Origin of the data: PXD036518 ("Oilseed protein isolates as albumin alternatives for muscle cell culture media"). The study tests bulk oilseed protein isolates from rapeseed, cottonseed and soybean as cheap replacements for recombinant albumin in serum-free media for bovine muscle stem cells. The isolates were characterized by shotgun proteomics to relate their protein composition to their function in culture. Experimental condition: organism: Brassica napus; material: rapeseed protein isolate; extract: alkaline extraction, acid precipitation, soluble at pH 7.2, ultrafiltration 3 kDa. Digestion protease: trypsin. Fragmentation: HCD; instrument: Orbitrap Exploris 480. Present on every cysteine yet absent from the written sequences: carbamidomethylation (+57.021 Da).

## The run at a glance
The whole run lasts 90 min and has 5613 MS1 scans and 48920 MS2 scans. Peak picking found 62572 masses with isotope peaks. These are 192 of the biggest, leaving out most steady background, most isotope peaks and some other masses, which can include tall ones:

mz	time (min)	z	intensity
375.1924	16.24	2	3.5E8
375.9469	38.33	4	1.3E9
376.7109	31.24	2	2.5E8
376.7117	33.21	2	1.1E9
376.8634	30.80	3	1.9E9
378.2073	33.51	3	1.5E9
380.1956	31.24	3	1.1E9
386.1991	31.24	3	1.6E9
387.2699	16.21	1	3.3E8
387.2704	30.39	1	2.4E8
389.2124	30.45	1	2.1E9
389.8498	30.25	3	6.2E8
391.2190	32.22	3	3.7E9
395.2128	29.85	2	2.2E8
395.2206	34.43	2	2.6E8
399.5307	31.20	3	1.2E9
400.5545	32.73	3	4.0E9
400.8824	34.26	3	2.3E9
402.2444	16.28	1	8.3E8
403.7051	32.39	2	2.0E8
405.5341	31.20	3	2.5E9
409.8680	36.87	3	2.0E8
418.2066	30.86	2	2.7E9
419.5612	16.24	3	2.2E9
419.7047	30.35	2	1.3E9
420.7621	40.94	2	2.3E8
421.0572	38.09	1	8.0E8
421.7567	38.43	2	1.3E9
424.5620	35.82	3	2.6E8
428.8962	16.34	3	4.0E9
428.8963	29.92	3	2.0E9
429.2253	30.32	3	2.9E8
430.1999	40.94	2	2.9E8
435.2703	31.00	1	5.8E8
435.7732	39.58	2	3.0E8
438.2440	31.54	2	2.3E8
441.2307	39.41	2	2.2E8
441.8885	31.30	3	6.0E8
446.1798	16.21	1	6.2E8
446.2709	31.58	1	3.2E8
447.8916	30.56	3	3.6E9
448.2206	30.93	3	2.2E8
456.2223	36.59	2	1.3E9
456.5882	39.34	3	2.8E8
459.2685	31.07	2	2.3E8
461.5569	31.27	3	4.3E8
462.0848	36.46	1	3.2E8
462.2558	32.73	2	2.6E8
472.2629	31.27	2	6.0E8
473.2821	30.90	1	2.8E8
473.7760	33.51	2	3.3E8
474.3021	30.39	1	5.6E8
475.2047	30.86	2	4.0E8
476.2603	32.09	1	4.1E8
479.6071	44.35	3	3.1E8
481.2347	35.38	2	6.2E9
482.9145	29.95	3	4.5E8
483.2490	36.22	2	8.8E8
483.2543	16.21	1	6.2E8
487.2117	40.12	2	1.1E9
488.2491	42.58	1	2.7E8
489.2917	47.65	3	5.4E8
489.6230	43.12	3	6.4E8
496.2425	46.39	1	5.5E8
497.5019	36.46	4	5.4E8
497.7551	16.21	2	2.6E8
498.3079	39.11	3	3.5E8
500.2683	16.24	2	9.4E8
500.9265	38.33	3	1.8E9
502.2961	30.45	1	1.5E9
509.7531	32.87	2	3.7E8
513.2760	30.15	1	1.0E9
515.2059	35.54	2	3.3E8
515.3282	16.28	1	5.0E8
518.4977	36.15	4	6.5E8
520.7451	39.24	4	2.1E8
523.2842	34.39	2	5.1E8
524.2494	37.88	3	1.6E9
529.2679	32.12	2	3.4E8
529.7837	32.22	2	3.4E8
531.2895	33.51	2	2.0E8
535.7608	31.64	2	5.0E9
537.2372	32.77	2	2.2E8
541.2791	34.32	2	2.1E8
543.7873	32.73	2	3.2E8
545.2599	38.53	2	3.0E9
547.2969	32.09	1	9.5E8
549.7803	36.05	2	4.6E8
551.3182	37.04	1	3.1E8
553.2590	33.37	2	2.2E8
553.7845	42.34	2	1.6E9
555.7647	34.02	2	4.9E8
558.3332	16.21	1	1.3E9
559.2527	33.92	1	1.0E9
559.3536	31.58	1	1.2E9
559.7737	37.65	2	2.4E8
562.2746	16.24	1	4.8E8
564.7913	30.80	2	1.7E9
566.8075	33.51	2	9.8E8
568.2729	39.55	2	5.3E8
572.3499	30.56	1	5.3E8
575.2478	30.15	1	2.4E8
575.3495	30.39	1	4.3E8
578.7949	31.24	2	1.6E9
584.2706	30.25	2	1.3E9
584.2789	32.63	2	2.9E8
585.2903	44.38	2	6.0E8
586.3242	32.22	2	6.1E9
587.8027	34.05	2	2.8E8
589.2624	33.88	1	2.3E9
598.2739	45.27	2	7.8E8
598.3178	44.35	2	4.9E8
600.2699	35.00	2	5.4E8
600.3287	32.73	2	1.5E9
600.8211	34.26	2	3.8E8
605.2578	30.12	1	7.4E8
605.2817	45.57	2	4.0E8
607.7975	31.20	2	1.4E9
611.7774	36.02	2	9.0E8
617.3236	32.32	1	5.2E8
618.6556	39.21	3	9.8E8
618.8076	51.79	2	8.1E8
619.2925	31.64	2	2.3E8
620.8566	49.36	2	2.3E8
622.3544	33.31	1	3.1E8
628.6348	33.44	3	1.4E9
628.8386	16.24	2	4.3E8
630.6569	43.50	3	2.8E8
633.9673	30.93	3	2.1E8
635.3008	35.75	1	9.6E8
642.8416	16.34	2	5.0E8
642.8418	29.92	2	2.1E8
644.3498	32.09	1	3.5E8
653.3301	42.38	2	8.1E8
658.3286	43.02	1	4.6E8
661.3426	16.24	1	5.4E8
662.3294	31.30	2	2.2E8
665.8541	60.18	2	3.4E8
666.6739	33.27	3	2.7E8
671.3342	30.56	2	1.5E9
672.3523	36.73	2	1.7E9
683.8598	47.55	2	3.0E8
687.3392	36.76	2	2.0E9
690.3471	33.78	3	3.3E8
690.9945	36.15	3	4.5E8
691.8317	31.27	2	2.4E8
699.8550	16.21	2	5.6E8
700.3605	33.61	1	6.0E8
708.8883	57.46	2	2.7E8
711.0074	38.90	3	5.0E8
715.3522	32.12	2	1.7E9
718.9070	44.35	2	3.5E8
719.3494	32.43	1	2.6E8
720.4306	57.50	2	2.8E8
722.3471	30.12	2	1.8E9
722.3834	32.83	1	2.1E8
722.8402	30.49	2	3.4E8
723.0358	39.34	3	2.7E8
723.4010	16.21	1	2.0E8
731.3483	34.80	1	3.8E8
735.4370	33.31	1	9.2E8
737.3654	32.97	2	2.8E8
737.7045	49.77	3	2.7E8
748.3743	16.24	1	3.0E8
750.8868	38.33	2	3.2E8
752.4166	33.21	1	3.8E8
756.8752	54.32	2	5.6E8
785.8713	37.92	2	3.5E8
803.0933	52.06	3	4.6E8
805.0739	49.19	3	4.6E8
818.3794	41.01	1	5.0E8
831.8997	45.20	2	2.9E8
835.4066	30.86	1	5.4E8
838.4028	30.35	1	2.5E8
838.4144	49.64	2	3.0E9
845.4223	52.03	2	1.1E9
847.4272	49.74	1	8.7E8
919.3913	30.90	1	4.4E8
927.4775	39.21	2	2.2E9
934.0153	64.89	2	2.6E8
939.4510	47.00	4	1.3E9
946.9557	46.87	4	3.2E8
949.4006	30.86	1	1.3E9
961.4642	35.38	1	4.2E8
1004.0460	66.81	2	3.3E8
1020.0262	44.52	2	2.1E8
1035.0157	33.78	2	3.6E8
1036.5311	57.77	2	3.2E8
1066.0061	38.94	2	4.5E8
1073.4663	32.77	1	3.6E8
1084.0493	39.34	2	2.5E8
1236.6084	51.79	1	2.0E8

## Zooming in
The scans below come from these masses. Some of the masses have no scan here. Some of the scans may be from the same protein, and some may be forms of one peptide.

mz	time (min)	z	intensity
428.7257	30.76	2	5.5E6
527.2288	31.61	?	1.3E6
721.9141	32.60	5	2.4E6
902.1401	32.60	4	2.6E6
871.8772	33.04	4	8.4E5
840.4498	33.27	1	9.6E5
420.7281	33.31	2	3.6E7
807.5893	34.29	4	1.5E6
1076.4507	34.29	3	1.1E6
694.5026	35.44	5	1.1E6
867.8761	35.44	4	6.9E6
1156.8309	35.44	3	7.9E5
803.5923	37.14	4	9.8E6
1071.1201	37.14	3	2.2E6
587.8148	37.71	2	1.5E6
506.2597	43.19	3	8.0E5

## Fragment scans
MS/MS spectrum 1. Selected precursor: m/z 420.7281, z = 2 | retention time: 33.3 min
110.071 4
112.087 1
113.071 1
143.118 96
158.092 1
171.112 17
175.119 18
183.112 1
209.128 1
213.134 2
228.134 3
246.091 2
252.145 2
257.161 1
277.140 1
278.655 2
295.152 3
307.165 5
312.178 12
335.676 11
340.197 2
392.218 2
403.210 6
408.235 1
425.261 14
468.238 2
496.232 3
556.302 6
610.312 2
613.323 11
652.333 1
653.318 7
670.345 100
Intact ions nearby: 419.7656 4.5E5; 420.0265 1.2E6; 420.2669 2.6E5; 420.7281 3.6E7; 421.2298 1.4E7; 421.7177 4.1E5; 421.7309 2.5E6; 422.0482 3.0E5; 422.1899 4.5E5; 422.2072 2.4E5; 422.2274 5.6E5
Marked peaks: y1 (175.12), y2 (312.18), y3 (425.26), y4 (556.30), y4(2+) (278.66), y5 (613.32), y5(2+) (307.17), y6 (670.35), y6(2+) (335.68), y7(2+) (392.22), b2 (171.11), b3 (228.13), y1-NH3 (158.09), y2-NH3 (295.15), y3-NH3 (408.24), y6-NH3 (653.32), a2 (143.12), int GGM (246.09), imm H (110.07), imm R-NH3 (112.09)
Assignment: GLGGMLHR
How sure: 99%
Competing matches: nothing close
Source protein: hypothetical protein (DARMORV10_A09P10080.1, A0A816NPL7)

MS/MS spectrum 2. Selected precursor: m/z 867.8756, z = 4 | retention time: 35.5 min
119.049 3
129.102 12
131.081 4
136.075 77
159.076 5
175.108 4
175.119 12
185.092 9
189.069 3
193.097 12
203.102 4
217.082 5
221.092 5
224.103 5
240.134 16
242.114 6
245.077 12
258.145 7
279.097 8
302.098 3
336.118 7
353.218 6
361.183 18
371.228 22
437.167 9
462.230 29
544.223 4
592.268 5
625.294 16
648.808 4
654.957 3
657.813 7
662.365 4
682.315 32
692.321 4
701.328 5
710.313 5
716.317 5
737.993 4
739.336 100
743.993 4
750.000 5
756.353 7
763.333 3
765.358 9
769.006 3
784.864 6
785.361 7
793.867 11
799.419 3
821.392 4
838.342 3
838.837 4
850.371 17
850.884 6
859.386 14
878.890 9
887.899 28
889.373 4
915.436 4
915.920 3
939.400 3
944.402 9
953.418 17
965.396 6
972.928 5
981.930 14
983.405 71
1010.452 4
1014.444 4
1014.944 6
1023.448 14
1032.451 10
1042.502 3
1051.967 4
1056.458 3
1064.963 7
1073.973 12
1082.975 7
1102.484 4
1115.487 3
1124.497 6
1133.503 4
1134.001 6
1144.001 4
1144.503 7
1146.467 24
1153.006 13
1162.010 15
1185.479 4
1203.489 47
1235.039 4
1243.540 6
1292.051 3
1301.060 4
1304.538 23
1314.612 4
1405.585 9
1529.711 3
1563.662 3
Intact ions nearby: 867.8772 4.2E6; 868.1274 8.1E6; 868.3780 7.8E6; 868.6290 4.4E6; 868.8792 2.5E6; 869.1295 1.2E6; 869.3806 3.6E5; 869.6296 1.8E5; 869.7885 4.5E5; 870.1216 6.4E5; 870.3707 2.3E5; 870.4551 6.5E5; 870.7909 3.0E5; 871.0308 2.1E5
Marked peaks: y1 (175.12), y3 (361.18), y4 (462.23), y5 (625.29), y6 (682.32), y7 (739.34), y9 (983.41), y10 (1146.47), y11 (1203.49), y12 (1304.54), y13 (1405.59), y15 (1563.66), b2 (258.15), b3 (371.23), b6 (662.37), b7 (799.42), b9 (1042.50), b12 (1314.61), b12(2+) (657.81), b13(2+) (701.33), b14 (1529.71), b14(2+) (765.36), b15(2+) (793.87), b16(2+) (859.39), b17(2+) (887.90), b17(3+) (592.27), b18(2+) (953.42), b19(2+) (981.93), b19(3+) (654.96), b20(2+) (1032.45), b21(2+) (1082.98), b22(2+) (1133.50), b23(2+) (1162.01), b24(2+) (1243.54), b25(2+) (1301.06), y8-H2O (850.37), y9-H2O (965.40), y11-H2O (1185.48), b2-H2O (240.13), b3-H2O (353.22), b12-H2O(2+) (648.81), b13-H2O(2+) (692.32), b14-H2O(2+) (756.35), b15-H2O(2+) (784.86), b15-NH3(2+) (785.36), b17-H2O(2+) (878.89), b19-H2O(2+) (972.93), b20-H2O(2+) (1023.45), b21-H2O(2+) (1073.97), b22-H2O(2+) (1124.50), b23-H2O(2+) (1153.01), b24-NH3(2+) (1235.04), b25-H2O(2+) (1292.05), int GT-CO (131.08), int GT (159.08), int TT-CO (175.11), int TT-H2O (185.09), int GM (189.07), int GY-CO (193.10), int TT (203.10), int DE-CO (217.08), int GY (221.09), int DE (245.08), int YD (279.10), int DEG (302.10), int GYD (336.12), int TGYD (437.17), int PGHHD (544.22), imm Y (136.08), b22(2+) isotope (1134.00)
Assignment: EKLPGHHDQSGQSQGMGMGTTTGYDEGGYTGER
How sure: 98%
Competing matches: nothing close
Source protein: hypothetical protein (DARMORV10_A09P10080.1, A0A816NPL7)

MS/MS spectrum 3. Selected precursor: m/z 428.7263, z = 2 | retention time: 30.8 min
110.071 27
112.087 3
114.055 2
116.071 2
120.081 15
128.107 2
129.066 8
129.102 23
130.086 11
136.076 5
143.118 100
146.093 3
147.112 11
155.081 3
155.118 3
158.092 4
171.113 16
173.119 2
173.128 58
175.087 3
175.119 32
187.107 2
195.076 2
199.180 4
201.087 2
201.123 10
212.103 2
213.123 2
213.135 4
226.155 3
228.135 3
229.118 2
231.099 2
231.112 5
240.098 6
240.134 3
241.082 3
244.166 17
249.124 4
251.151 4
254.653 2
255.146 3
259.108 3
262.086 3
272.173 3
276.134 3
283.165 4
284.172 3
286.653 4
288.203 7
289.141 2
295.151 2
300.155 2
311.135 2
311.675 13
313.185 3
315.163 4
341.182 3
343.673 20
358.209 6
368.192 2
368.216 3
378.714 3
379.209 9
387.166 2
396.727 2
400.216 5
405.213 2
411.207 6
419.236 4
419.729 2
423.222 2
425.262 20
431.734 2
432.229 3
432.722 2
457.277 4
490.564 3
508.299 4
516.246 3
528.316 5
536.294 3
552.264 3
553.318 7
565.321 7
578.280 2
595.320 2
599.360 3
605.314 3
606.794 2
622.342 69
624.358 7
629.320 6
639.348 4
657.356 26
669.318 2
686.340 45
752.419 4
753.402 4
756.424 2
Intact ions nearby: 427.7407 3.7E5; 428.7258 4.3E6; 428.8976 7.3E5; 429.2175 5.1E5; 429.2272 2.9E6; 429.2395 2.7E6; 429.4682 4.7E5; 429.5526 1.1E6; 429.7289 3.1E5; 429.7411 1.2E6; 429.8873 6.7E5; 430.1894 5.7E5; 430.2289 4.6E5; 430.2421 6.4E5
Compared with scan 1, this peptide measures about 16.00 Da heavier. The peaks in common include scan 1's b2, b3, y1 and y3. Moved by the same mass, divided by the ion's charge: that scan's y4(2+) to 286.65, y5 to 629.32, y5(2+) to 315.16, y6 to 686.34, y6(2+) to 343.67.
Marked peaks: y1 (175.12), y3 (425.26), y4(2+) (286.65), y5 (629.32), y5(2+) (315.16), y6 (686.34), y6(2+) (343.67), y7(2+) (400.22), b2 (171.11), b3 (228.14), y1-NH3 (158.09), y2-NH3 (295.15), y4-CH4SO (508.30), y4-CH4SO(2+) (254.65), y5-CH4SO (565.32), y5-CH4SO(2+) (283.17), y6-CH4SO (622.34), y6-NH3 (669.32), y6-CH4SO(2+) (311.68), y7-CH4SO(2+) (368.22), b5-CH4SO (368.19), a2 (143.12), prec-CH4SO(2+) (396.73), int GGM[Oxidation] (262.09), imm H (110.07), imm R-NH3 (112.09)
Assignment: GLGGM[Oxidation]LHR
How sure: 99%
Competing matches: nothing close
Source protein: hypothetical protein (DARMORV10_A09P10080.1, A0A816NPL7)

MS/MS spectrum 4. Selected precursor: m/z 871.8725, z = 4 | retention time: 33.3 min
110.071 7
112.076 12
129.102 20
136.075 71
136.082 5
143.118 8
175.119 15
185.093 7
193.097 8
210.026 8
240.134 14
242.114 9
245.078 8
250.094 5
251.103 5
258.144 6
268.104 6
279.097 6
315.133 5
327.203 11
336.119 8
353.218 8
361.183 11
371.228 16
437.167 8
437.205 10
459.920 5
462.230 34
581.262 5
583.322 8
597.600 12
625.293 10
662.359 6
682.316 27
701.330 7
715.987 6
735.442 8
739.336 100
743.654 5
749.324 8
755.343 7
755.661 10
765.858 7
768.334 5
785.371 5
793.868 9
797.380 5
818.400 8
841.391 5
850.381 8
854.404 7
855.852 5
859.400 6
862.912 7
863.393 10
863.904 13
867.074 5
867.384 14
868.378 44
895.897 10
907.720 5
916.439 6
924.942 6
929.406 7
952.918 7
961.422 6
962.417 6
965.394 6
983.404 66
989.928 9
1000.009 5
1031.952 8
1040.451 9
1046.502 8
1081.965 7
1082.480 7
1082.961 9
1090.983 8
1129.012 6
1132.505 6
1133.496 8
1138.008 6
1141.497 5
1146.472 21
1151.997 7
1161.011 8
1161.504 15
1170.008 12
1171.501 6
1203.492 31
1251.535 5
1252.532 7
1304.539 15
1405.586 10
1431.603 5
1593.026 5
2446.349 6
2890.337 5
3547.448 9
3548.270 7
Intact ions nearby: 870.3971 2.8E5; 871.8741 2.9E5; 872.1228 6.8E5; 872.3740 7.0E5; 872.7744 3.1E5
Against scan 2, this peptide measures about 15.99 Da heavier. Recurring here: scan 2's y5, y6, y7, y9, y10, y11, y12 and y13. Shifted by that mass, divided by the ion's charge: that scan's b16(2+) to 867.38, b17(2+) to 895.90, b17(3+) to 597.60, b18(2+) to 961.42, b19(2+) to 989.93.
Marked peaks: y1 (175.12), y3 (361.18), y4 (462.23), y5 (625.29), y6 (682.32), y7 (739.34), y8 (868.38), y9 (983.40), y10 (1146.47), y11 (1203.49), y12 (1304.54), y13 (1405.59), b2 (258.14), b3 (371.23), b6 (662.36), b13(2+) (701.33), b15(2+) (793.87), b16(2+) (867.38), b17(2+) (895.90), b17(3+) (597.60), b18(2+) (961.42), b19(2+) (989.93), b20(2+) (1040.45), b21(2+) (1090.98), b22(2+) (1141.50), b23(2+) (1170.01), b24(2+) (1251.54), y9-H2O (965.39), b2-H2O (240.13), b3-H2O (353.22), b21-H2O(2+) (1081.97), b23-H2O(2+) (1161.01), b23-NH3(2+) (1161.50), int DE (245.08), int YD-CO (251.10), int YD (279.10), int GYD (336.12), int TGYD (437.17), imm H (110.07), imm Y (136.08)
Assignment: EKLPGHHDQSGQSQGM[Oxidation]GMGTTTGYDEGGYTGER
How sure: 90%
Competing matches: EKLPGHHDQSGQSQGMGM[Oxidation]GTTTGYDEGGYTGER (confidence 5%)
The peaks do not settle the modification site.
Source protein: hypothetical protein (DARMORV10_A09P10080.1, A0A816NPL7)

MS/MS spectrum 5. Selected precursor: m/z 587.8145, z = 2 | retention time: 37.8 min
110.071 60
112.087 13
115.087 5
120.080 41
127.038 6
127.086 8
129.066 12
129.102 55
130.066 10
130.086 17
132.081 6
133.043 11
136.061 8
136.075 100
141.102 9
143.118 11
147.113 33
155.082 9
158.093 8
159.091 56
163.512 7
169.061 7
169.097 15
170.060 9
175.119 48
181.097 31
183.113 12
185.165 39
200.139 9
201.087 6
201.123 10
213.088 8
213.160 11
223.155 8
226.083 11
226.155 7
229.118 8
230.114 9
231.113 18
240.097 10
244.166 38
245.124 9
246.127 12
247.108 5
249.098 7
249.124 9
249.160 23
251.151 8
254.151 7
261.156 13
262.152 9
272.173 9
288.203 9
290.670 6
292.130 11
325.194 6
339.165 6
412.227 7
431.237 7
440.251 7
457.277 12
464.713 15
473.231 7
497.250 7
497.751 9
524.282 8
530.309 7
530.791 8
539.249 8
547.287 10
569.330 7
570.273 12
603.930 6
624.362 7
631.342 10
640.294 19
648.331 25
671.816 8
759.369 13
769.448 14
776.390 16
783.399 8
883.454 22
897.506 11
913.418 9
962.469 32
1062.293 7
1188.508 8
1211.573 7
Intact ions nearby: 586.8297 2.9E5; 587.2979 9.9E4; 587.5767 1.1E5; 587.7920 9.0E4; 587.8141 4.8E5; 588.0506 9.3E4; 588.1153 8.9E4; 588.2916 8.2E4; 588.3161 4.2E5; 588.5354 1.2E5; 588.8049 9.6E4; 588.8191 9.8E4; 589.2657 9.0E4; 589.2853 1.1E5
Marked peaks: y1 (147.11), y2 (261.16), y5 (547.29), y6 (648.33), y7 (776.39), y8 (962.47), b2 (213.16), y1-H2O (129.10), y1-NH3 (130.09), y7-NH3 (759.37), a2 (185.17), imm W (159.09)
Assignment: LVWQTNTANK
How sure: 95%
Competing matches: nothing close
Source protein: Bulb-type lectin domain-containing protein (HID58_026828, A0ABQ8CQ25)

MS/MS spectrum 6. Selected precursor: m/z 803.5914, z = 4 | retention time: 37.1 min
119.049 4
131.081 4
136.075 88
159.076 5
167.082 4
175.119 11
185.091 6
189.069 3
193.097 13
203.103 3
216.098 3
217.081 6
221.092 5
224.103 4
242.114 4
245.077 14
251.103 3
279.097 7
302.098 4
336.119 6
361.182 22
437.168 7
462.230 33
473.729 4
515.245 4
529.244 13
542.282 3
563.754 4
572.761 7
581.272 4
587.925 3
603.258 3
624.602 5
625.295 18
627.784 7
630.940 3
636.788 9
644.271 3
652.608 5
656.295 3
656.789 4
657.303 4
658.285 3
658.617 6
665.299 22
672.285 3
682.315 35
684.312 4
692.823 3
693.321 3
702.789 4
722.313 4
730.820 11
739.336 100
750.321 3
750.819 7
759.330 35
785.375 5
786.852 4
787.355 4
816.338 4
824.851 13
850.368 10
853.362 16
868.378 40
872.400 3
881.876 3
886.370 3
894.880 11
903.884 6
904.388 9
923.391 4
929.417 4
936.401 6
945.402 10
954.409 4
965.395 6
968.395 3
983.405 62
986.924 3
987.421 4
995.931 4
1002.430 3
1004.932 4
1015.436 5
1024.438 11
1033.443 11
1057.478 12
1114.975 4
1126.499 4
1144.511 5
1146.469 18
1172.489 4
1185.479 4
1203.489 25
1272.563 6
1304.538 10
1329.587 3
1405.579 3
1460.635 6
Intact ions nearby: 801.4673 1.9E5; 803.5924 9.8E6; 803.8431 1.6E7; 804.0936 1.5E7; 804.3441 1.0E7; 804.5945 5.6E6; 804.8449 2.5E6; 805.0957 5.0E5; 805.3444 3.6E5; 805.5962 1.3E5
Against scan 2, this peptide measures about 257.14 Da lighter. Recurring here: scan 2's y5, y6, y7, y9, y10, y11, y12 and y13. Shifted by that mass, divided by the ion's charge: that scan's b7 to 542.28 (b5 here), b9 to 785.38 (b7 here), b12 to 1057.48 (b10 here), b12(2+) to 529.24 (b10(2+) here), b13(2+) to 572.76 (b11(2+) here).
Marked peaks: y1 (175.12), y3 (361.18), y4 (462.23), y5 (625.30), y6 (682.32), y7 (739.34), y8 (868.38), y9 (983.41), y10 (1146.47), y11 (1203.49), y12 (1304.54), y13 (1405.58), b5 (542.28), b6 (657.30), b7 (785.38), b8 (872.40), b9 (929.42), b10 (1057.48), b10(2+) (529.24), b11 (1144.51), b11(2+) (572.76), b12 (1272.56), b12(2+) (636.79), b13 (1329.59), b13(2+) (665.30), b14 (1460.64), b14(2+) (730.82), b15(2+) (759.33), b16(2+) (824.85), b17(2+) (853.36), b18(2+) (903.88), b19(2+) (954.41), b20(2+) (1004.93), b21(2+) (1033.44), b22(2+) (1114.98), b23(2+) (1172.49), y7-NH3 (722.31), y8-H2O (850.37), y9-H2O (965.40), y11-H2O (1185.48), b11-H2O (1126.50), b11-H2O(2+) (563.75), b12-H2O(2+) (627.78), b13-H2O(2+) (656.30), b13-NH3(2+) (656.79), b15-H2O(2+) (750.32), b15-NH3(2+) (750.82), b16-NH3(2+) (816.34), b18-H2O(2+) (894.88), b19-H2O(2+) (945.40), b20-H2O(2+) (995.93), b21-H2O(2+) (1024.44), int GT-CO (131.08), int GT (159.08), int TT-H2O (185.09), int GM (189.07), int GY-CO (193.10), int TT (203.10), int QS (216.10), int DE-CO (217.08), int GY (221.09), int DE (245.08), int YD-CO (251.10), int YD (279.10), int DEG (302.10), int GYD (336.12), int TGYD (437.17), int PGHHDQ (672.29), imm Y (136.08), b18(2+) isotope (904.39)
Assignment: LPGHHDQSGQSQGMGMGTTTGYDEGGYTGER
How sure: 99%
Competing matches: nothing close
Source protein: hypothetical protein (DARMORV10_A09P10080.1, A0A816NPL7)

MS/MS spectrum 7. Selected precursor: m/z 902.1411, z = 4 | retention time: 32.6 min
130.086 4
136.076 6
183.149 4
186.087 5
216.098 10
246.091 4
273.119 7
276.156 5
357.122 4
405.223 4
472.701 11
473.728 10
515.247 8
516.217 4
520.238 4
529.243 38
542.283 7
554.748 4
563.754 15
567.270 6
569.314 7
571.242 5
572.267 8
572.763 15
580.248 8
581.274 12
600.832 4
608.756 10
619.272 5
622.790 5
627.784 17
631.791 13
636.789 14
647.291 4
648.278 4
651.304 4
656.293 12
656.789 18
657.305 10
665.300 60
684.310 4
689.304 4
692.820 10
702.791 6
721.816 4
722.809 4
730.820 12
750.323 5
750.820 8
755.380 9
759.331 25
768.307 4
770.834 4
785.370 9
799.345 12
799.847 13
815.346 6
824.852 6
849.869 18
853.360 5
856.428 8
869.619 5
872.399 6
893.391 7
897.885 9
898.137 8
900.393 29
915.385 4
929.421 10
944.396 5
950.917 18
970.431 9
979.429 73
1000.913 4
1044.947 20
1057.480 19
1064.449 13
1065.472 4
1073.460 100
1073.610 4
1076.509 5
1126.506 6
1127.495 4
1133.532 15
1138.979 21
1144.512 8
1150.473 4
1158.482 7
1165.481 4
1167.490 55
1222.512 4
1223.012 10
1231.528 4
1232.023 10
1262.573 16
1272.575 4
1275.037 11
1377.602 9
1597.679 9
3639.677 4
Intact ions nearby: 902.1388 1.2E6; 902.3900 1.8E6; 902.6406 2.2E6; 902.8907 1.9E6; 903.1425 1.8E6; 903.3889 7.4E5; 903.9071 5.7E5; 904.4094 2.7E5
Against scan 6, this peptide measures about 394.20 Da heavier. The peaks in common include scan 6's b11(2+), b12, b12(2+), b13(2+), b14(2+), b15(2+), b16(2+) and b17(2+). Moved by the same mass: that scan's y1 to 569.31 (y4 here), y3 to 755.38 (y6 here), y4 to 856.43 (y7 here), y6 to 1076.51 (y9 here), y7 to 1133.53 (y10 here).
Marked peaks: y2 (276.16), y4 (569.31), y6 (755.38), y7 (856.43), y9 (1076.51), y10 (1133.53), y10(2+) (567.27), y11 (1262.57), y11(2+) (631.79), y12 (1377.60), y12(2+) (689.30), y13(2+) (770.83), y14 (1597.68), y14(2+) (799.35), y15(2+) (849.87), y16(2+) (900.39), y17(2+) (950.92), y18(2+) (979.43), y19(2+) (1044.95), y20(2+) (1073.46), y21(2+) (1138.98), y22(2+) (1167.49), y23(2+) (1231.53), y24(2+) (1275.04), b4 (405.22), b5 (542.28), b6 (657.31), b7 (785.37), b8 (872.40), b9 (929.42), b10 (1057.48), b10(2+) (529.24), b11 (1144.51), b11(2+) (572.76), b12 (1272.58), b12(2+) (636.79), b13(2+) (665.30), b14(2+) (730.82), b15(2+) (759.33), b16(2+) (824.85), b17(2+) (853.36), y1-NH3 (130.09), y11-H2O(2+) (622.79), y18-H2O(2+) (970.43), y20-H2O(2+) (1064.45), y22-H2O(2+) (1158.48), y23-H2O(2+) (1222.51), y23-NH3(2+) (1223.01), b10-H2O(2+) (520.24), b11-H2O (1126.51), b11-NH3 (1127.50), b11-H2O(2+) (563.75), b12-H2O(2+) (627.78), b13-H2O(2+) (656.29), b13-NH3(2+) (656.79), b14-H2O(2+) (721.82), b15-H2O(2+) (750.32), b15-NH3(2+) (750.82), a2 (183.15), prec-NH3(4+) (897.89), int GQ (186.09), int QS (216.10), int GMG (246.09), int QSG (273.12), imm Y (136.08), y14(2+) isotope (799.85), prec-NH3(4+) isotope (898.14), y23(2+) isotope (1232.02)
Assignment: LPGHHDQSGQSQGMGMGTTTGYDEGGYTGERHEK
How sure: 99%
Competing matches: nothing close
Source protein: hypothetical protein (DARMORV10_A09P10080.1, A0A816NPL7)

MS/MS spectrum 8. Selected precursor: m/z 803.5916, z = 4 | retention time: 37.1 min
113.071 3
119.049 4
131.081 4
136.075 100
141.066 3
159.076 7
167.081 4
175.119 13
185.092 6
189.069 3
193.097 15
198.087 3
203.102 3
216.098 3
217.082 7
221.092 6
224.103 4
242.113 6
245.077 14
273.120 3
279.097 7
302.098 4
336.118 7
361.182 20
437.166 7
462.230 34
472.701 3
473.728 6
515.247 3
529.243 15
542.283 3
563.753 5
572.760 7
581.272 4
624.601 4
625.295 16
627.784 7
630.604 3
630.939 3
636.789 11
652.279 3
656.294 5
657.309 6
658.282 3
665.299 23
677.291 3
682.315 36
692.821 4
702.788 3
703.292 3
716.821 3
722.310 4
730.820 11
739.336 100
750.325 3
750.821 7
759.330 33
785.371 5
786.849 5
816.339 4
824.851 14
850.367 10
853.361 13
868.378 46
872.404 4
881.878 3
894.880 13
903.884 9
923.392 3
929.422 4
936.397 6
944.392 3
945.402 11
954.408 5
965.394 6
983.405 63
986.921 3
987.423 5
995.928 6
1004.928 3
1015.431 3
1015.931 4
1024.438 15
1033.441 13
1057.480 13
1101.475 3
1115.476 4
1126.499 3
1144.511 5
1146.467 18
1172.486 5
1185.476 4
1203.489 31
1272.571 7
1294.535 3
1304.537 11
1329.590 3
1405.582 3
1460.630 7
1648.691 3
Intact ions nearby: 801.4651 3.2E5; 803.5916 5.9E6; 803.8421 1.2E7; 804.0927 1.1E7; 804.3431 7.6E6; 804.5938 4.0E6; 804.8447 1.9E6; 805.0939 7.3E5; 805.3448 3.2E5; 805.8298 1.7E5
Same precursor as scan 6 and at about the same time. Shared peaks include that scan's y6, y7, y8, y9, y10, y11, y12 and y13.
Marked peaks: y1 (175.12), y3 (361.18), y4 (462.23), y5 (625.30), y6 (682.32), y7 (739.34), y8 (868.38), y9 (983.41), y10 (1146.47), y11 (1203.49), y12 (1304.54), y13 (1405.58), y13(2+) (703.29), b5 (542.28), b6 (657.31), b7 (785.37), b8 (872.40), b9 (929.42), b10 (1057.48), b10(2+) (529.24), b11 (1144.51), b11(2+) (572.76), b12 (1272.57), b12(2+) (636.79), b13 (1329.59), b13(2+) (665.30), b14 (1460.63), b14(2+) (730.82), b15(2+) (759.33), b16 (1648.69), b16(2+) (824.85), b17(2+) (853.36), b18(2+) (903.88), b19(2+) (954.41), b20(2+) (1004.93), b21(2+) (1033.44), b23(2+) (1172.49), y7-NH3 (722.31), y8-H2O (850.37), y9-H2O (965.39), y11-H2O (1185.48), b11-H2O (1126.50), b11-H2O(2+) (563.75), b12-H2O(2+) (627.78), b13-H2O(2+) (656.29), b15-H2O(2+) (750.33), b15-NH3(2+) (750.82), b16-NH3(2+) (816.34), b18-H2O(2+) (894.88), b19-H2O(2+) (945.40), b20-H2O(2+) (995.93), b21-H2O(2+) (1024.44), int GT-CO (131.08), int GT-H2O (141.07), int GT (159.08), int TT-H2O (185.09), int GM (189.07), int GY-CO (193.10), int QS-H2O (198.09), int TT (203.10), int QS (216.10), int DE-CO (217.08), int GY (221.09), int DE (245.08), int QSG (273.12), int YD (279.10), int DEG (302.10), int GYD (336.12), int TGYD (437.17), imm Y (136.08)
Assignment: LPGHHDQSGQSQGMGMGTTTGYDEGGYTGER
How sure: 99%
Competing matches: nothing close
Source protein: hypothetical protein (DARMORV10_A09P10080.1, A0A816NPL7)

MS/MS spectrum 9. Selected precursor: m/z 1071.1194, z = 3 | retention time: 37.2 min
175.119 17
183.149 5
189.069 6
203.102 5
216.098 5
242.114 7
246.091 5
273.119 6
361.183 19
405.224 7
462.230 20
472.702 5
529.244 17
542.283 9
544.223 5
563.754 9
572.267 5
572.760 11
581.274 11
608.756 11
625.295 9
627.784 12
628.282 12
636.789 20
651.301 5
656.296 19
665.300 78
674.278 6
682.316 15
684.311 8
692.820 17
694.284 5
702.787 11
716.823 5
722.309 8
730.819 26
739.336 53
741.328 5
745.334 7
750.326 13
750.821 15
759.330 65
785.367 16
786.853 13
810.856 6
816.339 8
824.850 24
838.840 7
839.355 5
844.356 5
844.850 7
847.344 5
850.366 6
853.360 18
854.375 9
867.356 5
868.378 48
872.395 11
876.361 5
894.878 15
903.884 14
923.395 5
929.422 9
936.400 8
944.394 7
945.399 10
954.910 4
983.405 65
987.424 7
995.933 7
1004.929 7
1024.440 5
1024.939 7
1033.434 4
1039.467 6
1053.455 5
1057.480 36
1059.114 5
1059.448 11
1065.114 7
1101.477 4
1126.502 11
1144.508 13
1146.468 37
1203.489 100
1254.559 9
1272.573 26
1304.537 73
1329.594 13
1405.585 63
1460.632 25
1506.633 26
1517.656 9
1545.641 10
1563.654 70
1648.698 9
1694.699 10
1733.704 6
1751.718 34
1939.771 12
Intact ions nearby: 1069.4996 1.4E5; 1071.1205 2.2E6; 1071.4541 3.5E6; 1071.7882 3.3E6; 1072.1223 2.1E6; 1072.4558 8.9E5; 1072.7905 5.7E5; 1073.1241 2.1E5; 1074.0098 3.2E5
Same neutral mass as scan 6, in a different charge state and at about the same time. Recurring here: that scan's y6, y7, y8, y9, y10, y11, y12 and y13.
Marked peaks: y1 (175.12), y3 (361.18), y4 (462.23), y5 (625.30), y6 (682.32), y7 (739.34), y8 (868.38), y9 (983.41), y10 (1146.47), y11 (1203.49), y12 (1304.54), y13 (1405.59), y14 (1506.63), y15 (1563.65), y16 (1694.70), y17 (1751.72), y17(2+) (876.36), y19 (1939.77), b4 (405.22), b5 (542.28), b7 (785.37), b8 (872.40), b9 (929.42), b10 (1057.48), b10(2+) (529.24), b11 (1144.51), b11(2+) (572.76), b12 (1272.57), b12(2+) (636.79), b13 (1329.59), b13(2+) (665.30), b14 (1460.63), b14(2+) (730.82), b15 (1517.66), b15(2+) (759.33), b16 (1648.70), b16(2+) (824.85), b17(2+) (853.36), b18(2+) (903.88), b20(2+) (1004.93), b21(2+) (1033.43), y7-NH3 (722.31), y8-H2O (850.37), y13-H2O(2+) (694.28), y15-H2O (1545.64), y16-H2O(2+) (838.84), y17-H2O (1733.70), y17-H2O(2+) (867.36), b10-H2O (1039.47), b11-H2O (1126.50), b11-H2O(2+) (563.75), b12-H2O (1254.56), b12-H2O(2+) (627.78), b13-H2O(2+) (656.30), b15-H2O(2+) (750.33), b15-NH3(2+) (750.82), b16-NH3(2+) (816.34), b17-H2O(2+) (844.36), b17-NH3(2+) (844.85), b18-H2O(2+) (894.88), b19-H2O(2+) (945.40), b20-H2O(2+) (995.93), b21-H2O(2+) (1024.44), b21-NH3(2+) (1024.94), a2 (183.15), prec-H2O(3+) (1065.11), int GM (189.07), int TT (203.10), int QS (216.10), int GMG (246.09), int QSG (273.12), int PGHHD (544.22), b12-H2O(2+) isotope (628.28)
Assignment: LPGHHDQSGQSQGMGMGTTTGYDEGGYTGER
How sure: 99%
Competing matches: nothing close
Source protein: hypothetical protein (DARMORV10_A09P10080.1, A0A816NPL7)

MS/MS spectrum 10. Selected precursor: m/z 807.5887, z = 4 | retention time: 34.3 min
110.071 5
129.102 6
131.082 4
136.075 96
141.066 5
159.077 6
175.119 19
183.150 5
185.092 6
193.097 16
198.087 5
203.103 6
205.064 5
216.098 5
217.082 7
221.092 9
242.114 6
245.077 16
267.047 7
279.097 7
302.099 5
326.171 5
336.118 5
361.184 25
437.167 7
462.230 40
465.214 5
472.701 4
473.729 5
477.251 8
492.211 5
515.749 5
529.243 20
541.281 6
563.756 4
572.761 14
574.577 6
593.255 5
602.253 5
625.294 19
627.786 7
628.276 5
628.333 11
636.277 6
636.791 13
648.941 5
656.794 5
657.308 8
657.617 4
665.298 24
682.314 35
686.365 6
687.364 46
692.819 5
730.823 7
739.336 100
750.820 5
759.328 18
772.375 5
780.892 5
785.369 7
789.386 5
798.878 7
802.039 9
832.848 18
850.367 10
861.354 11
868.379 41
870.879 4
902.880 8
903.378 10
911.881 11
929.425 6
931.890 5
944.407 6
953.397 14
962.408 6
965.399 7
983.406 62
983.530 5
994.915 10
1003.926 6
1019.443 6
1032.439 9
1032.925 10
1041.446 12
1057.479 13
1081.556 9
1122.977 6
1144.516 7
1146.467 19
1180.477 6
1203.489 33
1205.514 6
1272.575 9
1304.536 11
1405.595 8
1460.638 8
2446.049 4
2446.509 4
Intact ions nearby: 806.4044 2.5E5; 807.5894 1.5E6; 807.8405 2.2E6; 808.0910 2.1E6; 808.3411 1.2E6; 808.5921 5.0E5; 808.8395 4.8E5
Compared with scan 8, the neutral mass is about 15.99 Da heavier. The peaks in common include scan 8's y6, y7, y8, y9, y10, y11, y12 and y13. Moved by the same mass, divided by the ion's charge: that scan's b16(2+) to 832.85, b17(2+) to 861.35, b18(2+) to 911.88, b19(2+) to 962.41, b21(2+) to 1041.45.
Marked peaks: y1 (175.12), y3 (361.18), y4 (462.23), y5 (625.29), y6 (682.31), y7 (739.34), y8 (868.38), y9 (983.41), y9(2+) (492.21), y10 (1146.47), y11 (1203.49), y11(2+) (602.25), y12 (1304.54), y13 (1405.60), b6 (657.31), b7 (785.37), b9 (929.43), b9(2+) (465.21), b10 (1057.48), b10(2+) (529.24), b11 (1144.52), b11(2+) (572.76), b12 (1272.58), b12(2+) (636.79), b13(2+) (665.30), b14 (1460.64), b14(2+) (730.82), b15(2+) (759.33), b16(2+) (832.85), b17(2+) (861.35), b17(3+) (574.58), b18(2+) (911.88), b19(2+) (962.41), b21(2+) (1041.45), b22(2+) (1122.98), b23(2+) (1180.48), y8-H2O (850.37), y9-H2O (965.40), b11-H2O(2+) (563.76), b12-H2O(2+) (627.79), b12-NH3(2+) (628.28), b13-NH3(2+) (656.79), b15-NH3(2+) (750.82), b18-H2O(2+) (902.88), b18-NH3(2+) (903.38), b19-H2O(2+) (953.40), b20-H2O(2+) (1003.93), b21-H2O(2+) (1032.44), b21-NH3(2+) (1032.93), a2 (183.15), int GT-CO (131.08), int GT-H2O (141.07), int GT (159.08), int TT-H2O (185.09), int GY-CO (193.10), int QS-H2O (198.09), int TT (203.10), int GM[Oxidation] (205.06), int QS (216.10), int DE-CO (217.08), int GY (221.09), int DE (245.08), int YD (279.10), int DEG (302.10), int GYD (336.12), int TGYD (437.17), imm H (110.07), imm Y (136.08)
Assignment: LPGHHDQSGQSQGMGM[Oxidation]GTTTGYDEGGYTGER
How sure: 99%
Competing matches: nothing close
Source protein: hypothetical protein (DARMORV10_A09P10080.1, A0A816NPL7)

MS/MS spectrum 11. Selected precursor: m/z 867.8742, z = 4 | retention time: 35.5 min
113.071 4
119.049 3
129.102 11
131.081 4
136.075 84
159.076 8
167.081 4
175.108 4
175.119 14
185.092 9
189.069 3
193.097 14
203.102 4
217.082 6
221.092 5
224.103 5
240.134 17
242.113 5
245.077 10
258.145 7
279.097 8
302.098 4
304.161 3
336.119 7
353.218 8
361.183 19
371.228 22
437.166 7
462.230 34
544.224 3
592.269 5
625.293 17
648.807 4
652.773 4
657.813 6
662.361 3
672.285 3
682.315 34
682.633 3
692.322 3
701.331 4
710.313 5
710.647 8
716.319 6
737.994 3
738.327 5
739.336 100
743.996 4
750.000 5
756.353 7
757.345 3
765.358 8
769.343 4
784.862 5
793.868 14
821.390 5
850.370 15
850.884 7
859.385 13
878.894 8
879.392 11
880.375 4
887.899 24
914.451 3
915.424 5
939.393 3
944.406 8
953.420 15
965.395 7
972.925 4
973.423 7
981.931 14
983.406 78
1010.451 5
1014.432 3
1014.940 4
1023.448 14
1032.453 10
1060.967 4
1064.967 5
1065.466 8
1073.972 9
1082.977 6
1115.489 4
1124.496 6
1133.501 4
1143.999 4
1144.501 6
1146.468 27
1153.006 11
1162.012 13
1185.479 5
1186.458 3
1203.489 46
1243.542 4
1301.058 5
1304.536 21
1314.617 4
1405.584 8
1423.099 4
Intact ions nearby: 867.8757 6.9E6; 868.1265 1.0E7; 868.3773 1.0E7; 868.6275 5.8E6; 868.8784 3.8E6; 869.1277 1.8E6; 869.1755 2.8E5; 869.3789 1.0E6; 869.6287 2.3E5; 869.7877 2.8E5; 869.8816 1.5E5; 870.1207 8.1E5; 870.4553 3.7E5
The same precursor as scan 2 and at about the same time. The peaks in common include scan 2's y5, y6, y7, y9, y10, y11, y12 and y13.
Marked peaks: y1 (175.12), y2 (304.16), y3 (361.18), y4 (462.23), y5 (625.29), y6 (682.32), y7 (739.34), y9 (983.41), y10 (1146.47), y11 (1203.49), y12 (1304.54), y12(2+) (652.77), y13 (1405.58), b2 (258.15), b3 (371.23), b6 (662.36), b8 (914.45), b12 (1314.62), b12(2+) (657.81), b13(2+) (701.33), b14(2+) (765.36), b15(2+) (793.87), b16(2+) (859.39), b17(2+) (887.90), b17(3+) (592.27), b18(2+) (953.42), b19(2+) (981.93), b20(2+) (1032.45), b21(2+) (1082.98), b22(2+) (1133.50), b23(2+) (1162.01), b24(2+) (1243.54), b25(2+) (1301.06), y8-H2O (850.37), y9-H2O (965.40), y11-H2O (1185.48), y11-NH3 (1186.46), b2-H2O (240.13), b3-H2O (353.22), b12-H2O(2+) (648.81), b13-H2O(2+) (692.32), b14-H2O(2+) (756.35), b15-H2O(2+) (784.86), b17-H2O(2+) (878.89), b17-NH3(2+) (879.39), b18-H2O(2+) (944.41), b19-H2O(2+) (972.93), b19-NH3(2+) (973.42), b20-H2O(2+) (1023.45), b21-H2O(2+) (1073.97), b22-H2O(2+) (1124.50), b23-H2O(2+) (1153.01), int GT-CO (131.08), int GT (159.08), int TT-CO (175.11), int TT-H2O (185.09), int GM (189.07), int GY-CO (193.10), int TT (203.10), int DE-CO (217.08), int GY (221.09), int DE (245.08), int YD (279.10), int DEG (302.10), int GYD (336.12), int TGYD (437.17), int PGHHD (544.22), int PGHHDQ (672.29), imm Y (136.08)
Assignment: EKLPGHHDQSGQSQGMGMGTTTGYDEGGYTGER
How sure: 98%
Competing matches: nothing close
Source protein: hypothetical protein (DARMORV10_A09P10080.1, A0A816NPL7)

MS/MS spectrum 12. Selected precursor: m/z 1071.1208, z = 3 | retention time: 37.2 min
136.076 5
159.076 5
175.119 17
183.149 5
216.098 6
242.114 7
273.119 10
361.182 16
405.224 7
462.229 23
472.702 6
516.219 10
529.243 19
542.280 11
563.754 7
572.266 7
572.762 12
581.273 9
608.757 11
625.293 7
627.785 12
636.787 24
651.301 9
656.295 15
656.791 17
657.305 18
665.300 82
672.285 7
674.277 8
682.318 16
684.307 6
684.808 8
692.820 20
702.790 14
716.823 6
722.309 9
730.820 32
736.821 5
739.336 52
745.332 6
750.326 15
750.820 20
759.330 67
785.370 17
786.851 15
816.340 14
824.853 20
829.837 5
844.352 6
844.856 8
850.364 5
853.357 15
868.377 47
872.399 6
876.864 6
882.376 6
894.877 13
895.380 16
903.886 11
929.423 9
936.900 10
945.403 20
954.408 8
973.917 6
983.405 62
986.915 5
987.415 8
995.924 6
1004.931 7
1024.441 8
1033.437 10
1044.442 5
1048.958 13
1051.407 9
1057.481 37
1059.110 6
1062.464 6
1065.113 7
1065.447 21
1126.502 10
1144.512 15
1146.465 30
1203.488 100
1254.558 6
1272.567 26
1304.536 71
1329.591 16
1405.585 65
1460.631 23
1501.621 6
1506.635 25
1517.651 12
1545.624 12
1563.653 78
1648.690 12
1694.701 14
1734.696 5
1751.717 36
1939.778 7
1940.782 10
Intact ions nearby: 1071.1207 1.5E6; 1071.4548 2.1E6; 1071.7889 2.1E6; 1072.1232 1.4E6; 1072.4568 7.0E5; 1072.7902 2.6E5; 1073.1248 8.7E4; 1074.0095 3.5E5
Same neutral mass as scan 8, at another charge and at about the same time. Shared peaks include scan 8's y6, y7, y8, y9, y10, y11, y12 and y13.
Marked peaks: y1 (175.12), y3 (361.18), y4 (462.23), y5 (625.29), y6 (682.32), y7 (739.34), y8 (868.38), y9 (983.41), y10 (1146.47), y11 (1203.49), y12 (1304.54), y13 (1405.59), y14 (1506.64), y15 (1563.65), y16 (1694.70), y17 (1751.72), y19 (1939.78), b4 (405.22), b5 (542.28), b6 (657.31), b7 (785.37), b8 (872.40), b9 (929.42), b10 (1057.48), b10(2+) (529.24), b11 (1144.51), b11(2+) (572.76), b12 (1272.57), b12(2+) (636.79), b13 (1329.59), b13(2+) (665.30), b14 (1460.63), b14(2+) (730.82), b15 (1517.65), b15(2+) (759.33), b16 (1648.69), b16(2+) (824.85), b17(2+) (853.36), b18(2+) (903.89), b19(2+) (954.41), b20(2+) (1004.93), b21(2+) (1033.44), y7-NH3 (722.31), y8-H2O (850.36), y17-NH3 (1734.70), b11-H2O (1126.50), b11-H2O(2+) (563.75), b12-H2O (1254.56), b12-H2O(2+) (627.79), b13-H2O(2+) (656.30), b13-NH3(2+) (656.79), b15-H2O(2+) (750.33), b15-NH3(2+) (750.82), b16-NH3(2+) (816.34), b17-H2O(2+) (844.35), b18-H2O(2+) (894.88), b18-NH3(2+) (895.38), b19-H2O(2+) (945.40), b20-H2O(2+) (995.92), b21-H2O(2+) (1024.44), a2 (183.15), prec-H2O(3+) (1065.11), prec-NH3(3+) (1065.45), int GT (159.08), int QS (216.10), int QSG (273.12), int PGHHDQ (672.29), imm Y (136.08), b17-H2O(2+) isotope (844.86), y19 isotope (1940.78)
Assignment: LPGHHDQSGQSQGMGMGTTTGYDEGGYTGER
How sure: 99%
Competing matches: nothing close
Source protein: hypothetical protein (DARMORV10_A09P10080.1, A0A816NPL7)

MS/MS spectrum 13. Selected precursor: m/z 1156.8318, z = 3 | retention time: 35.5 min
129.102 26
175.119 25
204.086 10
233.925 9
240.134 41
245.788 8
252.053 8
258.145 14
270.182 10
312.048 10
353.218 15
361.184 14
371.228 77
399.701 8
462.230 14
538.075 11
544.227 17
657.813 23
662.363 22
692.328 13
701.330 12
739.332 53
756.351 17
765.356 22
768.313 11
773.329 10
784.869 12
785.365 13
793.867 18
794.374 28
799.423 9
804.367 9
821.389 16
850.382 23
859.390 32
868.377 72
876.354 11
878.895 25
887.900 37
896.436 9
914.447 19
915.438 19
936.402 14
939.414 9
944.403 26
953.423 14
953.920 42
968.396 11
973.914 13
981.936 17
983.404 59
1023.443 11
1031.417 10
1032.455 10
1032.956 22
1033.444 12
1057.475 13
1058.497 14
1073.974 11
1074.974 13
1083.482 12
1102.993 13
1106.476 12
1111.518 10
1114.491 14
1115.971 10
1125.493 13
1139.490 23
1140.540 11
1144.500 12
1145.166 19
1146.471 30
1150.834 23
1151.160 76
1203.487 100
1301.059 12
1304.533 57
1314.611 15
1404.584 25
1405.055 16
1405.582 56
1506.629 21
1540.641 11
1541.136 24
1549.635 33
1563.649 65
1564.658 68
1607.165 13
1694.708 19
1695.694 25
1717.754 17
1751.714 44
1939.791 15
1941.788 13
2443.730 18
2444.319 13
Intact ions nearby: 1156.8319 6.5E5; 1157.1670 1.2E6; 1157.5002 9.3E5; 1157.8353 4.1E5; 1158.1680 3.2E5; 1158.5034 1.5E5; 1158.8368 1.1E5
The same neutral mass as scan 2, at another charge and at about the same time. The peaks in common include scan 2's y4, y7, y9, y10, y11, y12, y13 and y15.
Marked peaks: y1 (175.12), y3 (361.18), y4 (462.23), y7 (739.33), y8 (868.38), y9 (983.40), y10 (1146.47), y11 (1203.49), y12 (1304.53), y13 (1405.58), y14 (1506.63), y15 (1563.65), y16 (1694.71), y17 (1751.71), y17(2+) (876.35), y19 (1939.79), y30(2+) (1549.64), b2 (258.15), b3 (371.23), b6 (662.36), b7 (799.42), b8 (914.45), b12 (1314.61), b12(2+) (657.81), b13(2+) (701.33), b14(2+) (765.36), b15(2+) (793.87), b16 (1717.75), b16(2+) (859.39), b17(2+) (887.90), b18(2+) (953.42), b19(2+) (981.94), b20(2+) (1032.46), b25(2+) (1301.06), y15-H2O(2+) (773.33), y30-H2O(2+) (1540.64), y30-NH3(2+) (1541.14), b2-H2O (240.13), b3-H2O (353.22), b8-H2O (896.44), b10-H2O (1111.52), b13-H2O(2+) (692.33), b14-H2O(2+) (756.35), b15-H2O(2+) (784.87), b15-NH3(2+) (785.37), b17-H2O(2+) (878.90), b18-H2O(2+) (944.40), b20-H2O(2+) (1023.44), b21-H2O(2+) (1073.97), prec-H2O(3+) (1150.83), prec-NH3(3+) (1151.16), int PGHHD (544.23), b15(2+) isotope (794.37), b20(2+) isotope (1032.96), y15 isotope (1564.66)
Assignment: EKLPGHHDQSGQSQGMGMGTTTGYDEGGYTGER
How sure: 99%
Competing matches: nothing close
Source protein: hypothetical protein (DARMORV10_A09P10080.1, A0A816NPL7)

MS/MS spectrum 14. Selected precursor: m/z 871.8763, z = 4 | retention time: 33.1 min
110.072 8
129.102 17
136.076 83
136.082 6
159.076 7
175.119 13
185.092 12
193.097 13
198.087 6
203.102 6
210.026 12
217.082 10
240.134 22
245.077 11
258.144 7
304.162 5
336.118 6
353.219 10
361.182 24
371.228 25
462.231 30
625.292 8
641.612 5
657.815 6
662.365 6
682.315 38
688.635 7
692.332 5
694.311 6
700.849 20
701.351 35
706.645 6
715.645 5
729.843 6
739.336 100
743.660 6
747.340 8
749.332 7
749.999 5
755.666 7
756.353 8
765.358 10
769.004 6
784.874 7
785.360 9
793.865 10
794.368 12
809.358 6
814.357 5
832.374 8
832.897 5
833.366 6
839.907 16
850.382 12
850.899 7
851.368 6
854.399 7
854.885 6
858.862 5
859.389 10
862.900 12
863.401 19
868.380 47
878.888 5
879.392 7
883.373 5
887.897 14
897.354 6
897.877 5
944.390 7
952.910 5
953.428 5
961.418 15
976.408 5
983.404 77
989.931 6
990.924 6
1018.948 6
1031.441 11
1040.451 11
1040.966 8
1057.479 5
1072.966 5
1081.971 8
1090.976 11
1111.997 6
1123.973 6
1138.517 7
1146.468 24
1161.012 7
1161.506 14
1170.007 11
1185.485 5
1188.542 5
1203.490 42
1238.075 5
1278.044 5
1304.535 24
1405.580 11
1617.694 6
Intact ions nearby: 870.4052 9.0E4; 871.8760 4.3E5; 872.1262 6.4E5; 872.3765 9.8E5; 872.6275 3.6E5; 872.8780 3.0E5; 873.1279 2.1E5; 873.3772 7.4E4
The same precursor as scan 4 and at about the same time. A modification may sit on another residue here, which would move the fragments between the two sites. The peaks in common include scan 4's y6, y7, y8, y9, y10, y11, y12 and y13.
Marked peaks: y1 (175.12), y2 (304.16), y3 (361.18), y4 (462.23), y5 (625.29), y6 (682.32), y7 (739.34), y8 (868.38), y9 (983.40), y10 (1146.47), y11 (1203.49), y12 (1304.54), y13 (1405.58), b2 (258.14), b3 (371.23), b6 (662.37), b12(2+) (657.82), b14(2+) (765.36), b15(2+) (793.87), b16(2+) (859.39), b17(2+) (887.90), b18(2+) (961.42), b19(2+) (989.93), b20(2+) (1040.45), b21(2+) (1090.98), b23(2+) (1170.01), y11-H2O (1185.49), b2-H2O (240.13), b3-H2O (353.22), b14-H2O(2+) (756.35), b15-NH3(2+) (785.36), b17-H2O(2+) (878.89), b17-NH3(2+) (879.39), b18-NH3(2+) (952.91), b20-H2O(2+) (1031.44), b21-H2O(2+) (1081.97), b23-H2O(2+) (1161.01), b23-NH3(2+) (1161.51), int GT (159.08), int TT-H2O (185.09), int TT (203.10), int DE-CO (217.08), int DE (245.08), int GYD (336.12), imm H (110.07), imm Y (136.08), b15(2+) isotope (794.37)
Assignment: EKLPGHHDQSGQSQGMGM[Oxidation]GTTTGYDEGGYTGER
How sure: 95%
Competing matches: nothing close
Source protein: hypothetical protein (DARMORV10_A09P10080.1, A0A816NPL7)

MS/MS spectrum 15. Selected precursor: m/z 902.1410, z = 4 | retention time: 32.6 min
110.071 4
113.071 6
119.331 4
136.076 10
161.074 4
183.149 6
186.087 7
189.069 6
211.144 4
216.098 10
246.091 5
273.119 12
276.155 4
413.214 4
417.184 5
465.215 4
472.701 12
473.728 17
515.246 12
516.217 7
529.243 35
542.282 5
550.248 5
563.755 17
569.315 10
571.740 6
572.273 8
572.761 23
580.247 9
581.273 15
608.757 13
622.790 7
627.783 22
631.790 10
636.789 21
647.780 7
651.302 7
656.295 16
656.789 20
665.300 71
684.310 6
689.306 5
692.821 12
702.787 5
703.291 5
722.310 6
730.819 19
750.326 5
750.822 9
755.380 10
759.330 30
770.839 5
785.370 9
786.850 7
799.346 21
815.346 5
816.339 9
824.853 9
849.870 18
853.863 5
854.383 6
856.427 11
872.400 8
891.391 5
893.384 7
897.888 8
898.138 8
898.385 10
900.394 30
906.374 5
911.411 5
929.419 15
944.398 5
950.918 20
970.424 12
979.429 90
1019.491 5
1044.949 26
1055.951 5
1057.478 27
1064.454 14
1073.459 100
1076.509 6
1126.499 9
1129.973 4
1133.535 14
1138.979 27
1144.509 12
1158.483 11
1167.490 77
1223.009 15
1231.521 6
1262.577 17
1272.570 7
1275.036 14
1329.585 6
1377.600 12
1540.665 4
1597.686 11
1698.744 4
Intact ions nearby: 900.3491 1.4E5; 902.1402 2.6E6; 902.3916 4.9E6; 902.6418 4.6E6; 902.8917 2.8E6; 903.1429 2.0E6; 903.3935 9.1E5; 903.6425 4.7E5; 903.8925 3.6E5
Same precursor as scan 7 and at about the same time. Recurring here: that scan's y17(2+), y18(2+), y19(2+), y20(2+), y21(2+), y22(2+), y23(2+) and y24(2+).
Marked peaks: y2 (276.16), y3 (413.21), y4 (569.32), y6 (755.38), y7 (856.43), y8 (1019.49), y9 (1076.51), y10 (1133.54), y11 (1262.58), y11(2+) (631.79), y12 (1377.60), y12(2+) (689.31), y13 (1540.67), y13(2+) (770.84), y14 (1597.69), y14(2+) (799.35), y15 (1698.74), y15(2+) (849.87), y16(2+) (900.39), y17(2+) (950.92), y18(2+) (979.43), y19(2+) (1044.95), y20(2+) (1073.46), y21(2+) (1138.98), y22(2+) (1167.49), y23(2+) (1231.52), y24(2+) (1275.04), b2 (211.14), b5 (542.28), b7 (785.37), b8 (872.40), b9 (929.42), b9(2+) (465.22), b10 (1057.48), b10(2+) (529.24), b11 (1144.51), b11(2+) (572.76), b12 (1272.57), b12(2+) (636.79), b13 (1329.59), b13(2+) (665.30), b14(2+) (730.82), b15(2+) (759.33), b16(2+) (824.85), y11-H2O(2+) (622.79), y16-H2O(2+) (891.39), y18-H2O(2+) (970.42), y20-H2O(2+) (1064.45), y21-H2O(2+) (1129.97), y22-H2O(2+) (1158.48), y23-NH3(2+) (1223.01), b8-H2O (854.38), b9-H2O (911.41), b11-H2O (1126.50), b11-H2O(2+) (563.76), b12-H2O(2+) (627.78), b13-H2O(2+) (656.30), b13-NH3(2+) (656.79), b14-NH3(2+) (722.31), b15-H2O(2+) (750.33), b15-NH3(2+) (750.82), b16-NH3(2+) (816.34), a2 (183.15), prec-NH3(4+) (897.89), int GM-CO (161.07), int GQ (186.09), int GM (189.07), int QS (216.10), int GMG (246.09), int QSG (273.12), imm H (110.07), imm Y (136.08), prec-NH3(4+) isotope (898.14), prec-NH3(4+) 2nd isotope (898.39)
Assignment: LPGHHDQSGQSQGMGMGTTTGYDEGGYTGERHEK
How sure: 99%
Competing matches: nothing close
Source protein: hypothetical protein (DARMORV10_A09P10080.1, A0A816NPL7)

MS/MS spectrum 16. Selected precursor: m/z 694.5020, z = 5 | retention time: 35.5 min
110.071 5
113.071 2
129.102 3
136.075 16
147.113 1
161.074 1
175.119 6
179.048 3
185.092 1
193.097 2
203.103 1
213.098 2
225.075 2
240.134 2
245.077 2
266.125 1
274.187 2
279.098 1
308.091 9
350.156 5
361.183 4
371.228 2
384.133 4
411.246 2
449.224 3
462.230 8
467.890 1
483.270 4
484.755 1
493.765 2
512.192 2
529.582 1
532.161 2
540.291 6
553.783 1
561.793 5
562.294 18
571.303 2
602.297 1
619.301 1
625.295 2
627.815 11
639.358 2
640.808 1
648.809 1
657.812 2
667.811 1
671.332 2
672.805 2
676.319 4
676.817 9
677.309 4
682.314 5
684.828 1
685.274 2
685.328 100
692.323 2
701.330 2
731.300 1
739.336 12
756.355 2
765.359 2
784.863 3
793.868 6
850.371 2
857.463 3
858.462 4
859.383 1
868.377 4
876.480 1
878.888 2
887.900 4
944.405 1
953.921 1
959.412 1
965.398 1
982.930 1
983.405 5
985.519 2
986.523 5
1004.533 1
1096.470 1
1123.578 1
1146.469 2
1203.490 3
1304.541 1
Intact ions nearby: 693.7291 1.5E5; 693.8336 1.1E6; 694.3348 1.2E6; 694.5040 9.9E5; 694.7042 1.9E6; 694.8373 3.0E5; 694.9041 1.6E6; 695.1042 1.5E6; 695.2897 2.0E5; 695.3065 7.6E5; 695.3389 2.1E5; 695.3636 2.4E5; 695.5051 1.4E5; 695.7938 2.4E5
The same neutral mass as scan 13, at another charge and at about the same time. The peaks in common include scan 13's y3, y4, y7, y8, y9, y10, y11 and y12.
Marked peaks: y1 (175.12), y3 (361.18), y4 (462.23), y5 (625.30), y6 (682.31), y7 (739.34), y8 (868.38), y9 (983.41), y10 (1146.47), y11 (1203.49), y12 (1304.54), b3 (371.23), b12(2+) (657.81), b13(2+) (701.33), b13(3+) (467.89), b14(2+) (765.36), b15(2+) (793.87), b15(3+) (529.58), b16(2+) (859.38), b17(2+) (887.90), y8-H2O (850.37), y9-H2O (965.40), b2-H2O (240.13), b12-H2O(2+) (648.81), b13-H2O(2+) (692.32), b14-H2O(2+) (756.36), b15-H2O(2+) (784.86), b17-H2O(2+) (878.89), imm H (110.07), imm Y (136.08)
Assignment: EKLPGHHDQSGQSQGMGMGTTTGYDEGGYTGER
How sure: 99%
Competing matches: nothing close
Source protein: hypothetical protein (DARMORV10_A09P10080.1, A0A816NPL7)

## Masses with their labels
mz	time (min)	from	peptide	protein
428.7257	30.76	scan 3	GLGGM[Oxidation]LHR	hypothetical protein (A0A816NPL7)
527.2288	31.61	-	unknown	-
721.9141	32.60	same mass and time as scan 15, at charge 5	LPGHHDQSGQSQGMGMGTTTGYDEGGYTGERHEK	hypothetical protein (A0A816NPL7)
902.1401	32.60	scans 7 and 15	LPGHHDQSGQSQGMGMGTTTGYDEGGYTGERHEK	hypothetical protein (A0A816NPL7)
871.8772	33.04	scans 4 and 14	EKLPGHHDQSGQSQGMGM[Oxidation]GTTTGYDEGGYTGER	hypothetical protein (A0A816NPL7)
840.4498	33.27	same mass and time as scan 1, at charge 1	GLGGMLHR	hypothetical protein (A0A816NPL7)
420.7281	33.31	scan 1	GLGGMLHR	hypothetical protein (A0A816NPL7)
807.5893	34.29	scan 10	LPGHHDQSGQSQGMGM[Oxidation]GTTTGYDEGGYTGER	hypothetical protein (A0A816NPL7)
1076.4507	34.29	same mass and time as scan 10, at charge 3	LPGHHDQSGQSQGMGM[Oxidation]GTTTGYDEGGYTGER	hypothetical protein (A0A816NPL7)
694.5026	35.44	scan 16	EKLPGHHDQSGQSQGMGMGTTTGYDEGGYTGER	hypothetical protein (A0A816NPL7)
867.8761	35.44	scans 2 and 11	EKLPGHHDQSGQSQGMGMGTTTGYDEGGYTGER	hypothetical protein (A0A816NPL7)
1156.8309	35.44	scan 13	EKLPGHHDQSGQSQGMGMGTTTGYDEGGYTGER	hypothetical protein (A0A816NPL7)
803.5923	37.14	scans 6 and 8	LPGHHDQSGQSQGMGMGTTTGYDEGGYTGER	hypothetical protein (A0A816NPL7)
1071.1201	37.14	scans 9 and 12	LPGHHDQSGQSQGMGMGTTTGYDEGGYTGER	hypothetical protein (A0A816NPL7)
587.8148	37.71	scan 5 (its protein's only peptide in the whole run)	LVWQTNTANK	Bulb-type lectin domain-containing protein (A0ABQ8CQ25) (rests on one peptide)
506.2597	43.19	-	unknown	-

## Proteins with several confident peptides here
- Scans 1, 2, 3, 4, 6, 7, 8, 9, 10, 11, 12, 13, 14, 15 and 16: 4 peptides of hypothetical protein (DARMORV10_A09P10080.1, A0A816NPL7). These scans cover residues 91-98 and 127-162 of its 179 residues.